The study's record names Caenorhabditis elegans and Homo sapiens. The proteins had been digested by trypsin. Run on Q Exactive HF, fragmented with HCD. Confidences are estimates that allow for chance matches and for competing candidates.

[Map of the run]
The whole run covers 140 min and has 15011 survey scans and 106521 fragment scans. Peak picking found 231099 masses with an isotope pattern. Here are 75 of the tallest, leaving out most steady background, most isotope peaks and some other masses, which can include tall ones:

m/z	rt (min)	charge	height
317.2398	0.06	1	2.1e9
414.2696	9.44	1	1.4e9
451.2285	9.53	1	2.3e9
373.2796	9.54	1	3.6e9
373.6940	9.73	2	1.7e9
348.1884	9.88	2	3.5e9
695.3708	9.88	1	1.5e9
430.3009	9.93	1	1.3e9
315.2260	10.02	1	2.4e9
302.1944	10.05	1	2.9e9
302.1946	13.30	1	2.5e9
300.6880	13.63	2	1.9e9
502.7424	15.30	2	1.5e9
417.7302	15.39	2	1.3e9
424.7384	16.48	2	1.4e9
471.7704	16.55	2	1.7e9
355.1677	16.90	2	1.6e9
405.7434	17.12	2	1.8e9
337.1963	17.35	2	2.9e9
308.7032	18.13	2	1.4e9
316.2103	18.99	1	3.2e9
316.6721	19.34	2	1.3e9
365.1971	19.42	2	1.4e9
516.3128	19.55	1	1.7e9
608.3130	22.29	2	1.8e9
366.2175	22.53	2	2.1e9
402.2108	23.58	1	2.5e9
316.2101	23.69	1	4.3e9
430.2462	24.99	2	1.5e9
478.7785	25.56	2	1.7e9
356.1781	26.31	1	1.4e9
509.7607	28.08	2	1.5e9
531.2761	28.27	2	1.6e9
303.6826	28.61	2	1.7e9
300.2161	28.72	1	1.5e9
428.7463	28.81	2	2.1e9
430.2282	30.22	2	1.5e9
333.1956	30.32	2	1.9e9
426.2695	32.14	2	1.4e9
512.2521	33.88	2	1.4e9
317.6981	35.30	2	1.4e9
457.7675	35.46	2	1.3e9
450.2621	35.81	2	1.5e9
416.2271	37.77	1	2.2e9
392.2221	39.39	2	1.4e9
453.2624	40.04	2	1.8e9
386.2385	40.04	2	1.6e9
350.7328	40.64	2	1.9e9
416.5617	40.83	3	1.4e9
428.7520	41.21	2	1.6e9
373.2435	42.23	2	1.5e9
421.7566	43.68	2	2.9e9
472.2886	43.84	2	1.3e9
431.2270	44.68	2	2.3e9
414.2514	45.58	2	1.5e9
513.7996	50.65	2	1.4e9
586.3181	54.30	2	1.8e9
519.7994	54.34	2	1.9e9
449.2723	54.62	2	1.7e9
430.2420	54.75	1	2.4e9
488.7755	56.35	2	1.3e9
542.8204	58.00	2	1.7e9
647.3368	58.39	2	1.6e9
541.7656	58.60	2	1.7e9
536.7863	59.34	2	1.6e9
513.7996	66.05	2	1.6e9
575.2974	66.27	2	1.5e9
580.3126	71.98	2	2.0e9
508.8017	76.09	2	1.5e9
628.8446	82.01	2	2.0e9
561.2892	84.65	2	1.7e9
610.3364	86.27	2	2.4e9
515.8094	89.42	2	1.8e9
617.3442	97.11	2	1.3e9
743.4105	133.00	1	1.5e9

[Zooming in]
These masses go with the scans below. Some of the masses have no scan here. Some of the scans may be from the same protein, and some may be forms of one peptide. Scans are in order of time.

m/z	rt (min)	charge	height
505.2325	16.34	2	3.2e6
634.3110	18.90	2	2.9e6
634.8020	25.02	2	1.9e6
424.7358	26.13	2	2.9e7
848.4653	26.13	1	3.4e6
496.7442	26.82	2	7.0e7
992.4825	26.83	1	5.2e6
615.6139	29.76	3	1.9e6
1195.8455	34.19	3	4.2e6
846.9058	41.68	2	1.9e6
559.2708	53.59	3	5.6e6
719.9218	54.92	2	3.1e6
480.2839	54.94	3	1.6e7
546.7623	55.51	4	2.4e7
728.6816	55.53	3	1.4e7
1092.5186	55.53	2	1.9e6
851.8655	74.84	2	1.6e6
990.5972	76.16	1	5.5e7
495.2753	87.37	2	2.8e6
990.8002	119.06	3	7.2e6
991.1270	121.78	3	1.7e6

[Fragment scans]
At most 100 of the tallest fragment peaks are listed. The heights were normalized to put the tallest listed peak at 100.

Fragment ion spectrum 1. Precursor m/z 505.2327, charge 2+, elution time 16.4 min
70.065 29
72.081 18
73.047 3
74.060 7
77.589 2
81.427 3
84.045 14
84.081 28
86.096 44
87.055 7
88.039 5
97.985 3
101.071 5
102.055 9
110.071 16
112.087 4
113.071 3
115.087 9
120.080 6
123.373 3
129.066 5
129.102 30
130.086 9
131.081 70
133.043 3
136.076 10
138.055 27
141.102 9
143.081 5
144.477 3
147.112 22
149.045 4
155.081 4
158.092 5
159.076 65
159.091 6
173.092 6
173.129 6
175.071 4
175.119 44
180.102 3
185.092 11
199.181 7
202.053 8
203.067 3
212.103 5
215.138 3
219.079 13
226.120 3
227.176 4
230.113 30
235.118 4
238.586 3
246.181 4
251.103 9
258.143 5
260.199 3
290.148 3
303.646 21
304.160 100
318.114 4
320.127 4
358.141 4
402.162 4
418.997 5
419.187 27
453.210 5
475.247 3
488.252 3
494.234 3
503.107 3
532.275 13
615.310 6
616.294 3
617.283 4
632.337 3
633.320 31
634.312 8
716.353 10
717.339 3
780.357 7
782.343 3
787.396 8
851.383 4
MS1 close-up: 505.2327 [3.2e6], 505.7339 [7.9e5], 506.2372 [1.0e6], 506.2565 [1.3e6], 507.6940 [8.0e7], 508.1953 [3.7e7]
Plausible peptides:
- SAAM(ox)TLN(deam)ER (prob. 0.99)
Protein: Bcl-2-associated transcription factor 1 (BCLAF1, Q9NYF8, Homo sapiens)
Annotation:
ion	m/z
y2	304.160
a2	131.081
b2	159.076
imm(L/I)	86.096
y1	175.119
y5	633.320
b3	230.113
y3	419.187
imm(E-H2O)	84.045
y4	532.275
internal AM(ox)	219.079
y6-CH4SO	716.353
imm(E)	102.055
internal AA-CO	115.087
y7-CH4SO	787.396
imm(T)	74.060
y6	780.357
y5-H2O	615.310
b3-H2O	212.103
y1-NH3	158.092
internal AA	143.081
internal AM(ox)T	320.127
y3-NH3	402.162
y7	851.383
imm(R-NH3)	112.087
internal TL	215.138
y5-NH3	616.294

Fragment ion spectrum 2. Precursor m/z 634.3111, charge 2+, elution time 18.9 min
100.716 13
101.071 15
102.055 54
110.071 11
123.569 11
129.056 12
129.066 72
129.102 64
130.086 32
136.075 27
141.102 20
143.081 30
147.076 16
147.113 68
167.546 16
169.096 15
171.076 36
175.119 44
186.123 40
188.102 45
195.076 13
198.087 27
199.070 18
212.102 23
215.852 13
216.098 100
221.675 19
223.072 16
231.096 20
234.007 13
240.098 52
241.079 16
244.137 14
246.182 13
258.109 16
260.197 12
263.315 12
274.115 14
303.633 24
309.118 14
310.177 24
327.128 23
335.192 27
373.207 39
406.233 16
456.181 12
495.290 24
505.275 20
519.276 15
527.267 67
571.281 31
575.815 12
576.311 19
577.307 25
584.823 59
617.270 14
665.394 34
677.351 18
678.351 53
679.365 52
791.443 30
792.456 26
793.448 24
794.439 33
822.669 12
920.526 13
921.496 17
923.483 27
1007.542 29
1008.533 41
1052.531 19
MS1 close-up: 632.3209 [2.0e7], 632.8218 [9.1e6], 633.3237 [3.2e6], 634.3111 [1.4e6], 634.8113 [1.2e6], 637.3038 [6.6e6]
Plausible peptides:
- NTEEEGLK(cam)YK (prob. 0.90)
Protein: Bcl-2-associated transcription factor 1 (BCLAF1, Q9NYF8, Homo sapiens)
Annotation:
ion	m/z
b2	216.098
y1	147.113
y1-H2O	129.102
imm(E)	102.055
a2	188.102
y5	665.394
y6	794.439
y1-NH3	130.086
b2-H2O	198.087
y7	923.483
imm(Y)	136.075
y3	495.290
y2	310.177
b3-H2O	327.128
y8	1052.531
b2-NH3	199.070

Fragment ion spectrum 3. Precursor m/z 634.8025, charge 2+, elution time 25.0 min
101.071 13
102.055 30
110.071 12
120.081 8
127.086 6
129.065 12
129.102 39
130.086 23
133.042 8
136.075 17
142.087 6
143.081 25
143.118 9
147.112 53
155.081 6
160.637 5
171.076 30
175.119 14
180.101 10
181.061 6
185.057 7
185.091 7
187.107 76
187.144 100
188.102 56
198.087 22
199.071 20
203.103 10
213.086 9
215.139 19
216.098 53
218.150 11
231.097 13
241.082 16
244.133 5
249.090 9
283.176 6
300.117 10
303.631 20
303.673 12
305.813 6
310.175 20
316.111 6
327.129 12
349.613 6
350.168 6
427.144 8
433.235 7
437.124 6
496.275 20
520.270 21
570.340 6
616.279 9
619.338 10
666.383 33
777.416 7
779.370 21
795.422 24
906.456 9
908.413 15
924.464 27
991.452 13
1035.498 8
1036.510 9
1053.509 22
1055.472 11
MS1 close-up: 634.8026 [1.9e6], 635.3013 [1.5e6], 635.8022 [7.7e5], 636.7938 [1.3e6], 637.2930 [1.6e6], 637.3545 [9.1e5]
Against scan 2, the neutral mass is about 0.98 Da heavier. Shared peaks include scan 2's b2, y1 and y2. Shifted by that mass: that scan's y3 to 496.275, y5 to 666.383, y6 to 795.422, y7 to 924.464, y8 to 1053.509.
Plausible peptides:
- NTEEEGLK(cm)YK (prob. 0.75)
- anything else (prob. 0.25)
Protein: Bcl-2-associated transcription factor 1 (BCLAF1, Q9NYF8, Homo sapiens), if the peptide is right
Annotation:
ion	m/z
a2	188.102
b2	216.098
y1	147.112
y1-H2O	129.102
y5	666.383
imm(E)	102.055
y7	924.464
y6	795.422
y1-NH3	130.086
b2-H2O	198.087
y8	1053.509
y2	310.175
y3	496.275
b2-NH3	199.071
imm(Y)	136.075
b3-H2O	327.129
y8-H2O M+1	1036.510
y7-H2O	906.456
y8-H2O	1035.498
y6-H2O	777.416
internal EEG	316.111

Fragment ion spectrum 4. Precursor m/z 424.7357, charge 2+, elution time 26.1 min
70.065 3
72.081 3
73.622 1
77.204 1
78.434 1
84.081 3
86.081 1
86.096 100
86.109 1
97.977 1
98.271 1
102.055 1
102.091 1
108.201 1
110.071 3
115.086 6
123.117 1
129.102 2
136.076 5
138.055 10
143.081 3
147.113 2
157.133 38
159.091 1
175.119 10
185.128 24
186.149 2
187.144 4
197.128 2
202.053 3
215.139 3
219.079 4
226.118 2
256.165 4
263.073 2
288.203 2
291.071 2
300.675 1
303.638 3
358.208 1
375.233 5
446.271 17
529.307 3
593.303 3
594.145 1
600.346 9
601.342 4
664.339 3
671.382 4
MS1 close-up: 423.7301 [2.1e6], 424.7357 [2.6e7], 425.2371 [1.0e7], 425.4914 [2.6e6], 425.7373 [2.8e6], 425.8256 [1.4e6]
Plausible peptides:
- LAAM(ox)ASIR (prob. 0.99)
Protein: Large ribosomal subunit protein uL13m (MRPL13, Q9BYD1, Homo sapiens)
Annotation:
ion	m/z
imm(L/I)	86.096
a2	157.133
b2	185.128
y4	446.271
y1	175.119
y6-CH4SO	600.346
internal AA-CO	115.086
y3	375.233
internal AM(ox)	219.079
y7-CH4SO	671.382
b3	256.165
internal AA	143.081
y5-CH4SO	529.307
y6	664.339
y5	593.303
y2	288.203
y3-NH3	358.208

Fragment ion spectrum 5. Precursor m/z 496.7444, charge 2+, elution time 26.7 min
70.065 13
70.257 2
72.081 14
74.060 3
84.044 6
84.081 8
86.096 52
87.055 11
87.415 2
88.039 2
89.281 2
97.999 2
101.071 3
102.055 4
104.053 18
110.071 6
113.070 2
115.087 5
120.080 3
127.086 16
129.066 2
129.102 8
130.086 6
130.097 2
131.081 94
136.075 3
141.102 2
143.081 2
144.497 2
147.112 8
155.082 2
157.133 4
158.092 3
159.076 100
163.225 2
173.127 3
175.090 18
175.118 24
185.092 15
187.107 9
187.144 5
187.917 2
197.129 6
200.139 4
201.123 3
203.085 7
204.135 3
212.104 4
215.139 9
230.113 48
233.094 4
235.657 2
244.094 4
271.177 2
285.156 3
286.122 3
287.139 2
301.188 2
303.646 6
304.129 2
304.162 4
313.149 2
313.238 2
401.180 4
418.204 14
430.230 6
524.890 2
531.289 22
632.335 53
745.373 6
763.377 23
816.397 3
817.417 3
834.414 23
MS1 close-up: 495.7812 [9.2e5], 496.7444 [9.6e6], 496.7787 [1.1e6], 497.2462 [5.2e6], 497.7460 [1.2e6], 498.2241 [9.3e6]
Compared with scan 1, this peptide measures about 16.98 Da lighter. The peaks in common include that scan's b2, b3, y1 and y2. Shifted by that mass: scan 1's y6 to 763.377, y7 to 834.414.
Plausible peptides:
- SAAMTLNER (prob. 0.99)
Protein: Bcl-2-associated transcription factor 1 (BCLAF1, Q9NYF8, Homo sapiens)
Annotation:
ion	m/z
b2	159.076
a2	131.081
y5	632.335
imm(L/I)	86.096
b3	230.113
y1	175.118
y6	763.377
y7	834.414
y4	531.289
imm(M)	104.053
internal AM-CO	175.090
y3	418.204
imm(N)	87.055
internal TL	215.139
internal AM	203.085
internal TL-H2O	197.129
imm(E-H2O)	84.044
internal TL-CO	187.144
internal AA-CO	115.087
y2	304.162
imm(E)	102.055
y3-NH3	401.180
internal NE	244.094
b3-H2O	212.104
internal MT	233.094
y1-NH3	158.092
y7-H2O	816.397
imm(T)	74.060
internal AA	143.081

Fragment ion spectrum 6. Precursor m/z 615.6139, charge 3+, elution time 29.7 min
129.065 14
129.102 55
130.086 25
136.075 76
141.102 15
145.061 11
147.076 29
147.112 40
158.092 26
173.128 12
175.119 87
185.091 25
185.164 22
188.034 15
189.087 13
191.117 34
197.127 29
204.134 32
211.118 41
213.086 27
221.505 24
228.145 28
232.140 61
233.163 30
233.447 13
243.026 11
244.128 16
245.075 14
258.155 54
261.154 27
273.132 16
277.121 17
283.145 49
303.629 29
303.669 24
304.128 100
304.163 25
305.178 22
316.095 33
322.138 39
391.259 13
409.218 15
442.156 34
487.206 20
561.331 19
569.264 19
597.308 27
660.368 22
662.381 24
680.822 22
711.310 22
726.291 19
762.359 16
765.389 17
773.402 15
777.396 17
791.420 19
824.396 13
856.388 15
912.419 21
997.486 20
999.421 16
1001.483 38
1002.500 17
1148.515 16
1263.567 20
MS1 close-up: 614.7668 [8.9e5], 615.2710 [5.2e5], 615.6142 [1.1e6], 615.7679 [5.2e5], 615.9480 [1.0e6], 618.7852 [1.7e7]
Plausible peptides:
- SSFYPDGGDQETAK(cam)TGK (prob. 0.70)
- anything else (prob. 0.30)
Protein: Bcl-2-associated transcription factor 1 (BCLAF1, Q9NYF8, Homo sapiens), if the peptide is right
Annotation:
ion	m/z
b3-H2O	304.128
imm(Y)	136.075
y1-H2O	129.102
y1	147.112
b3	322.138
internal PDGGD	442.156
y2	204.134
a2	147.076
y1-NH3	130.086
y6	662.381
y3	305.178
y13++	680.822
y12	1263.567
y5	561.331
y7	791.420
y14++	762.359
y7-H2O	773.402

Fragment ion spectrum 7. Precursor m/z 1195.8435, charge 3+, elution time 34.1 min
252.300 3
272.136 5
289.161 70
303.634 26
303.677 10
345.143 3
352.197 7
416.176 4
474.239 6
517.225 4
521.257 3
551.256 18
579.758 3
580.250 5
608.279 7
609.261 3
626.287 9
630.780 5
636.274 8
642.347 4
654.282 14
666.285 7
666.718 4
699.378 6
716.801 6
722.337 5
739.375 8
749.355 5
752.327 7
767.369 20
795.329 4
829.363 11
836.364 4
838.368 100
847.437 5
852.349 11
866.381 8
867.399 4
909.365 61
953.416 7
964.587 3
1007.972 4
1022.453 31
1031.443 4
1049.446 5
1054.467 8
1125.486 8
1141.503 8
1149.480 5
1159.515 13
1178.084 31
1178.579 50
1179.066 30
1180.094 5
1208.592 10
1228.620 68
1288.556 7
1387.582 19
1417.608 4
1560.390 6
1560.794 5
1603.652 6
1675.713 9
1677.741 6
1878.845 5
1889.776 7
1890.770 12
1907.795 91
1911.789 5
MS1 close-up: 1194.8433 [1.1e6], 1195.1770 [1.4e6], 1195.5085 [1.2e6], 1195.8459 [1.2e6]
Plausible peptides: no confident match

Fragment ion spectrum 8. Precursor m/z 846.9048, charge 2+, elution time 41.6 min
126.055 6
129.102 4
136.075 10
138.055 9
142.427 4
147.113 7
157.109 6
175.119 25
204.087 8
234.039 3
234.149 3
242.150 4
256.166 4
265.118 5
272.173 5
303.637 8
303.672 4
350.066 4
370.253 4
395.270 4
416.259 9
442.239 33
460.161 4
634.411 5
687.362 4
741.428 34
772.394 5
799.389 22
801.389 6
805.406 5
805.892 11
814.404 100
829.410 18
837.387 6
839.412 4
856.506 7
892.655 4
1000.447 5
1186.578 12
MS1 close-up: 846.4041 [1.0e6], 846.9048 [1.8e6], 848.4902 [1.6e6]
Plausible peptides:
- RIGDELDSNM(ox)ELQR with an M+1 precursor (prob. 0.75)
- anything else (prob. 0.25)
Protein: Apoptosis regulator BAX (BAX, Q07812, Homo sapiens), if the peptide is right
Annotation:
ion	m/z
p-CH4SO++	814.404
b4	442.239
y1	175.119
b7	799.389
y10-CH4SO	1186.578
y3	416.259
y1-H2O	157.109
p-H2O++	837.387

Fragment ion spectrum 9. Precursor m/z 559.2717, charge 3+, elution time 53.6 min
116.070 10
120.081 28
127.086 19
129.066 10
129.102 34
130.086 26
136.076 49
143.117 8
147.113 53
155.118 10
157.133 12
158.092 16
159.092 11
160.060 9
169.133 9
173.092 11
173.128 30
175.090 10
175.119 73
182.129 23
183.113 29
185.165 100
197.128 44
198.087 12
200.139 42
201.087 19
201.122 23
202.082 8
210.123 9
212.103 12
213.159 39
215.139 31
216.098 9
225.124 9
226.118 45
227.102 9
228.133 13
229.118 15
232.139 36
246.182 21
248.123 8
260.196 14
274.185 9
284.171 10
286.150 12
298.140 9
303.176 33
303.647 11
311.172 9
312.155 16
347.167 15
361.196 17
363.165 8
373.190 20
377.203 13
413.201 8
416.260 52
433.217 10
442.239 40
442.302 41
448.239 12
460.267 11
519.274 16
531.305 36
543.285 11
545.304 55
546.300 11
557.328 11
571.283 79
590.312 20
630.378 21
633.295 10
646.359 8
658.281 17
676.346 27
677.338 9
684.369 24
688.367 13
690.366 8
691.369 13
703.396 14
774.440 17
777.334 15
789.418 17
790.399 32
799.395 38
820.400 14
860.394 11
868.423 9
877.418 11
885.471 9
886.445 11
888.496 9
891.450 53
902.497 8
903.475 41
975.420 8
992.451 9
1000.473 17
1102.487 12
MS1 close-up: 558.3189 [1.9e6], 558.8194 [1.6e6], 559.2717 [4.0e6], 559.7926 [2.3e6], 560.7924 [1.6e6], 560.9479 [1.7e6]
Plausible peptides:
- RIGDELDSNMELQR (prob. 0.99)
Protein: Apoptosis regulator BAX (BAX, Q07812, Homo sapiens)
Annotation:
ion	m/z
b5	571.283
y1	175.119
y4	545.304
y3	416.260
b4	442.239
b7	799.395
y2	303.176
y6	790.399
y5	676.346
b6	684.369
b2-NH3++	127.086
b9	1000.473
y1-NH3	158.092
b5++	286.150
y7	877.418
a5	543.285
y7-NH3	860.394
y8	992.451
b8-H2O	868.423
y8-NH3	975.420
Another precursor seems to contribute: LVEALAAATEK (2+, m/z 558.32): y1 147.113, b2 213.159, y3 377.203, y4 448.239, y5 519.274, y6 590.312, y7 703.396, y8 774.440, y9 903.475

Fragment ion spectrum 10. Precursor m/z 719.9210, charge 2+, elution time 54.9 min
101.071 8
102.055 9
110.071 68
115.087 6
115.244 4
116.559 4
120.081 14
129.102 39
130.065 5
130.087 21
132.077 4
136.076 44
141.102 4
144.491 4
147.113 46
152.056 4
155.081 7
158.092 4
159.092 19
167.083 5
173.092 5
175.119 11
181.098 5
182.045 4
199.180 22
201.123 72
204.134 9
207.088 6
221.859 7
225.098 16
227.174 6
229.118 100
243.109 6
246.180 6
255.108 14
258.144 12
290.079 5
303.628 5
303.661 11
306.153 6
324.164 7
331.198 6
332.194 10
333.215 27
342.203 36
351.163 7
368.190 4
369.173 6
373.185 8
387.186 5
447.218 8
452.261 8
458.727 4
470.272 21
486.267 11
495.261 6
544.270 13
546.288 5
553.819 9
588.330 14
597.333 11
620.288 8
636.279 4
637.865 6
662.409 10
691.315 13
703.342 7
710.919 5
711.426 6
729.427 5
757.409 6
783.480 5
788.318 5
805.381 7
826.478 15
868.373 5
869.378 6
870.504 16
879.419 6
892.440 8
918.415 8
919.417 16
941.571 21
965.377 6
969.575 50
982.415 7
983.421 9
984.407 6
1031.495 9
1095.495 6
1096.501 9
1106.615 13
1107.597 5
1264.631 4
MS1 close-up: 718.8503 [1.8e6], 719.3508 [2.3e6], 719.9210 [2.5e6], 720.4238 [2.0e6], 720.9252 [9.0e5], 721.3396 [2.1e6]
Plausible peptides:
- DRLLASTLVHSVK (prob. 0.99)
Protein: Bcl-2-associated transcription factor 1 (BCLAF1, Q9NYF8, Homo sapiens)
Annotation:
ion	m/z
imm(H)	110.071
b9	969.575
y1	147.113
y1-H2O	129.102
y3	333.215
a9	941.571
y4	470.272
y1-NH3	130.087
b8	870.504
b11-H2O++	588.330
b2-NH3	255.108
b10	1106.615
b11++	597.333
y12++	662.409
b10++	553.819
y4-H2O	452.261
internal VHS	324.164
b7	757.409
y2	246.180
p-H2O++ M+1	711.426
b12-H2O++	637.865
p-H2O++	710.919
a7	729.427
y7	783.480
b3-NH3	368.190

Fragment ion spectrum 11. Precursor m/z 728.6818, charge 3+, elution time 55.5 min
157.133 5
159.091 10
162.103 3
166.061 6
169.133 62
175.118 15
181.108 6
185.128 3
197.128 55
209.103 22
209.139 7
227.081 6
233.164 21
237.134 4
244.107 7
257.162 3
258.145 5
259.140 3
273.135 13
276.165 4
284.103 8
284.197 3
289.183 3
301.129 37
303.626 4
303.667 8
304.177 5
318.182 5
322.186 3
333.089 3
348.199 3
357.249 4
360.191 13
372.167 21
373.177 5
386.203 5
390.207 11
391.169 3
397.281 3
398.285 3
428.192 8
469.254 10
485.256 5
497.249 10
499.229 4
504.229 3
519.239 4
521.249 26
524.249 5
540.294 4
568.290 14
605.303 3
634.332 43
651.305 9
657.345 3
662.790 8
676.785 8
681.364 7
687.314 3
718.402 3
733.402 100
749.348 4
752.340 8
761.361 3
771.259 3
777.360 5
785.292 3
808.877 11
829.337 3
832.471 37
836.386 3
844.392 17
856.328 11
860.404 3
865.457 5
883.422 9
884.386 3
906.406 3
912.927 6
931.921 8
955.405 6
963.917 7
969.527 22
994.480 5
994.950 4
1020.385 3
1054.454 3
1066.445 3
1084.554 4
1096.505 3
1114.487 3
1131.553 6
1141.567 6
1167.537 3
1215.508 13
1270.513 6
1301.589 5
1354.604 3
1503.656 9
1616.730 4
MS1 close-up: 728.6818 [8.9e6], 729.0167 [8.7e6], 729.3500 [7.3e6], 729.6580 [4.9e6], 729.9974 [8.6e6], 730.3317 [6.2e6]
Plausible peptides:
- PVYHALSDC(cam)GDHVVIMNTR (prob. 0.99)
Protein: Large ribosomal subunit protein uL13m (MRPL13, Q9BYD1, Homo sapiens)
Annotation:
ion	m/z
y6	733.402
a2	169.133
b2	197.128
y5	634.332
y7	832.471
internal YH	301.129
y4	521.249
internal HA	209.103
y8	969.527
internal YHA	372.167
y15++	844.392
y1	175.118
b5	568.290
b3	360.191
b11	1215.508
internal YH-CO	273.135
y3	390.207
y14++	808.877
b4	497.249
a4	469.254
y11++	651.305
y13	1503.656
b8	883.422
y13++	752.340
b12++	676.785
b6	681.364
internal HV-CO	209.139
y10	1141.567
y16++	912.927
internal HA-CO	181.108
y11	1301.589
y3-NH3	373.177
internal AL-CO	157.133
y2	276.165
internal HV	237.134
y14	1616.730
a5	540.294
y9	1084.554
internal AL	185.128
y2-NH3	259.140
internal HAL	322.186
y4-NH3	504.229

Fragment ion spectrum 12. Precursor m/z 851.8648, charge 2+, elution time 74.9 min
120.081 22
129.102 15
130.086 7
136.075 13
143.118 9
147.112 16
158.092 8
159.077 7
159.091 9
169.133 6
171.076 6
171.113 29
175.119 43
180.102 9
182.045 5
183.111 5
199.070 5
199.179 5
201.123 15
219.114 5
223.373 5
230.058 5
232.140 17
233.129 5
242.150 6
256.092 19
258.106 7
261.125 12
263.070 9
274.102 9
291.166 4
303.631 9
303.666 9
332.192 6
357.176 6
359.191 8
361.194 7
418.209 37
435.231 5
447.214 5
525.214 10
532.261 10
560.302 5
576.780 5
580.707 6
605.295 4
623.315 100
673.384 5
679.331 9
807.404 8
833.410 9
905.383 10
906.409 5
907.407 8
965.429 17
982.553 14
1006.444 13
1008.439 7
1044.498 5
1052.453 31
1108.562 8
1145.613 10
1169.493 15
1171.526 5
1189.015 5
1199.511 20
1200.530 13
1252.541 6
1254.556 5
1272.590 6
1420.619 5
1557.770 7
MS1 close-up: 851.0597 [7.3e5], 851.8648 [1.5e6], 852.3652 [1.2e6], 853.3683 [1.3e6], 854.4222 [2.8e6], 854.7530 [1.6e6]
Plausible peptides:
- VAADM(ox)FSDGNFNWGR (prob. 0.99)
Protein: Apoptosis regulator BAX (BAX, Q07812, Homo sapiens)
Annotation:
ion	m/z
y1	175.119
y9	1052.453
b2	171.113
imm(F)	120.081
y10	1199.511
y8	965.429
y2	232.140
y4	532.261
a2	143.118
imm(W)	159.091
y5	679.331
y1-NH3	158.092
internal AAD	258.106
b4	357.176
b3	242.150

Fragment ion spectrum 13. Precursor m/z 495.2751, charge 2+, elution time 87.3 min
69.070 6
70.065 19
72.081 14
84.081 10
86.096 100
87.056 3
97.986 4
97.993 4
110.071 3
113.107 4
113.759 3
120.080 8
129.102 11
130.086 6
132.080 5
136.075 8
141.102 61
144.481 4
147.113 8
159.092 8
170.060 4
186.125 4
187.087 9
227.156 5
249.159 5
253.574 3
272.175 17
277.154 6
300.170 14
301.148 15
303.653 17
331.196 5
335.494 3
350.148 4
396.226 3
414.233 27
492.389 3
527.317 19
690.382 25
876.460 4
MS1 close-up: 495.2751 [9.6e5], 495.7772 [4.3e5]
Plausible peptides:
- IWYLLD(-h2o)GK (prob. 0.85)
- anything else (prob. 0.15)
Protein: Large ribosomal subunit protein uL13m (MRPL13, Q9BYD1, Homo sapiens)
Annotation:
ion	m/z
imm(L/I)	86.096
y4	414.233
y6	690.382
y5	527.317
a2	272.175
y3	301.148
b2	300.170
y1-H2O	129.102
imm(K-NH3)	84.081
imm(Y)	136.075
y1	147.113
imm(W)	159.092
internal YL	277.154
y1-NH3	130.086
internal YL-CO	249.159
y7	876.460
internal WY	350.148
y2-H2O	186.125
y4-H2O	396.226

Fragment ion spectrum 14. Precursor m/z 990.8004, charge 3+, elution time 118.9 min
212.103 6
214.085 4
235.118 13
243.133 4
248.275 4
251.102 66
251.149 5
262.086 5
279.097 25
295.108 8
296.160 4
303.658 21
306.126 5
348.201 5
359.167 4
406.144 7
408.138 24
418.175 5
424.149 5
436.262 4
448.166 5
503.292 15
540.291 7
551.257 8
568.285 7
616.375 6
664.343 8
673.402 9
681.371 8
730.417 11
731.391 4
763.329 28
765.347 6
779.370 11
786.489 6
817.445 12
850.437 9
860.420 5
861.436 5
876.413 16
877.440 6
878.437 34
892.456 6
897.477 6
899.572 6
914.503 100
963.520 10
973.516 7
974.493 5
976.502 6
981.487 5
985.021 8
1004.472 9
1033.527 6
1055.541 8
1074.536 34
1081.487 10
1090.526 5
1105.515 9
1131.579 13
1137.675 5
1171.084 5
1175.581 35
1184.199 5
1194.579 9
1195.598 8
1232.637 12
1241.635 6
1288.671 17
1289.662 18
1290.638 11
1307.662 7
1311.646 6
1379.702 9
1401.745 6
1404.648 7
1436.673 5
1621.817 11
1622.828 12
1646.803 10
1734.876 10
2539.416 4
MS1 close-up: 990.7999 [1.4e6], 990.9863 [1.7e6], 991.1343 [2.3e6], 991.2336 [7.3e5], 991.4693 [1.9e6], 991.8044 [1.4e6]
Plausible peptides:
- DYEFM(ox)WNPHLGYILTC(cam)PSNLGTGLR (prob. 0.99)
Protein: Creatine kinase B-type (CKB, P12277, Homo sapiens)
Annotation:
ion	m/z
y9	914.503
a2	251.102
y11	1175.581
y10	1074.536
b2	279.097
b3	408.138
y12	1288.671
y5	503.292
internal PH	235.118
y15 M+1	1622.828
y8	817.445
y7	730.417
y15	1621.817
internal PHLGYI	681.371
internal FM(ox)	295.108
y18++	985.021
internal PHLGY	568.285
internal EFM(ox)-H2O	406.144
y13	1401.745
y6	616.375
y19-NH3++	1033.527
y18-NH3++	976.502
internal NP	212.103
y9-NH3	897.477
internal M(ox)WN	448.166
internal TC(cam)	262.086
internal EFM(ox)	424.149
internal HL	251.149
internal PHL	348.201

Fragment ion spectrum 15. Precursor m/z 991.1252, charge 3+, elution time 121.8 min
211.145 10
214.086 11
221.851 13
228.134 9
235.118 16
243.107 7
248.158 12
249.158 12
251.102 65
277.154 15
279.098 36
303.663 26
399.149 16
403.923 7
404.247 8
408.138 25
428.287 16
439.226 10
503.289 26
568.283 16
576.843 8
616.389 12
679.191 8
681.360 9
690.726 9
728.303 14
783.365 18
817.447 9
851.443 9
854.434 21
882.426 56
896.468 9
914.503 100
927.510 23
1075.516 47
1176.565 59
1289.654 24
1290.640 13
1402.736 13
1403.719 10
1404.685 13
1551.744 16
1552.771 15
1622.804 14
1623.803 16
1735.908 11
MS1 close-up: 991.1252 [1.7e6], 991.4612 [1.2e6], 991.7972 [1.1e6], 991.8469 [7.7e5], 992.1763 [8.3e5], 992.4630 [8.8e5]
Plausible peptides:
- DYEFM(ox)WNPHLGYILTC(cam)PSN(deam)LGTGLR (prob. 0.45)
- anything else (prob. 0.55)
Protein: Creatine kinase B-type (CKB, P12277, Homo sapiens), if the peptide is right
Annotation:
ion	m/z
a2	251.102
y11	1176.565
y10	1075.516
b2	279.098
y5	503.289
b3	408.138
y12	1289.654
y15 M+1	1623.803
y15	1622.804
y13	1402.736
y6	616.389
y16	1735.908

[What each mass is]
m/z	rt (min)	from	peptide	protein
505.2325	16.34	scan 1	SAAM(ox)TLN(deam)ER	BCLAF1
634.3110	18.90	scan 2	NTEEEGLK(cam)YK	BCLAF1
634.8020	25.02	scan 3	NTEEEGLK(cm)YK (uncertain)	BCLAF1, if the peptide is right
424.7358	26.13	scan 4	LAAM(ox)ASIR	MRPL13
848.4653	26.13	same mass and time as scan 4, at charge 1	LAAM(ox)ASIR	MRPL13
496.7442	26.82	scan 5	SAAMTLNER	BCLAF1
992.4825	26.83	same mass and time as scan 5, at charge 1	SAAMTLNER	BCLAF1
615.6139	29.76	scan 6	SSFYPDGGDQETAK(cam)TGK (uncertain)	BCLAF1, if the peptide is right
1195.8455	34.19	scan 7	unlabelled	-
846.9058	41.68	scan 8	RIGDELDSNM(ox)ELQR with an M+1 precursor (uncertain)	BAX, if the peptide is right
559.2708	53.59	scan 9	RIGDELDSNMELQR	BAX
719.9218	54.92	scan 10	DRLLASTLVHSVK	BCLAF1
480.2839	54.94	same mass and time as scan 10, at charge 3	DRLLASTLVHSVK	BCLAF1
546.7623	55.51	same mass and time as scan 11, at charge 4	PVYHALSDC(cam)GDHVVIMNTR	MRPL13
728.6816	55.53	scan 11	PVYHALSDC(cam)GDHVVIMNTR	MRPL13
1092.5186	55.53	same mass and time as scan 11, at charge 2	PVYHALSDC(cam)GDHVVIMNTR	MRPL13
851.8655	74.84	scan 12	VAADM(ox)FSDGNFNWGR	BAX
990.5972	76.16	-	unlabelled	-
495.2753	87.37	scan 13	IWYLLD(-h2o)GK	MRPL13
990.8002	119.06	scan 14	DYEFM(ox)WNPHLGYILTC(cam)PSNLGTGLR	CKB
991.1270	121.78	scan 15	DYEFM(ox)WNPHLGYILTC(cam)PSN(deam)LGTGLR (only a guess)	CKB, if the peptide is right

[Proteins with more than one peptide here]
- Scans 1, 2, 5 and 10: 3 peptides of Bcl-2-associated transcription factor 1 (BCLAF1, Q9NYF8, Homo sapiens). These scans cover residues 430-439, 568-580 and 623-631 of its 920 residues. Scans 3 and 6 may belong here too.
- Scans 4, 11 and 13: 3 peptides of Large ribosomal subunit protein uL13m (MRPL13, Q9BYD1, Homo sapiens). These scans cover residues 17-24, 31-38 and 45-63 of its 178 residues.
- Scans 9 and 12: 2 peptides of Apoptosis regulator BAX (BAX, Q07812, Homo sapiens). These scans cover residues 65-78 and 95-109 of its 192 residues. Scan 8 may belong here too.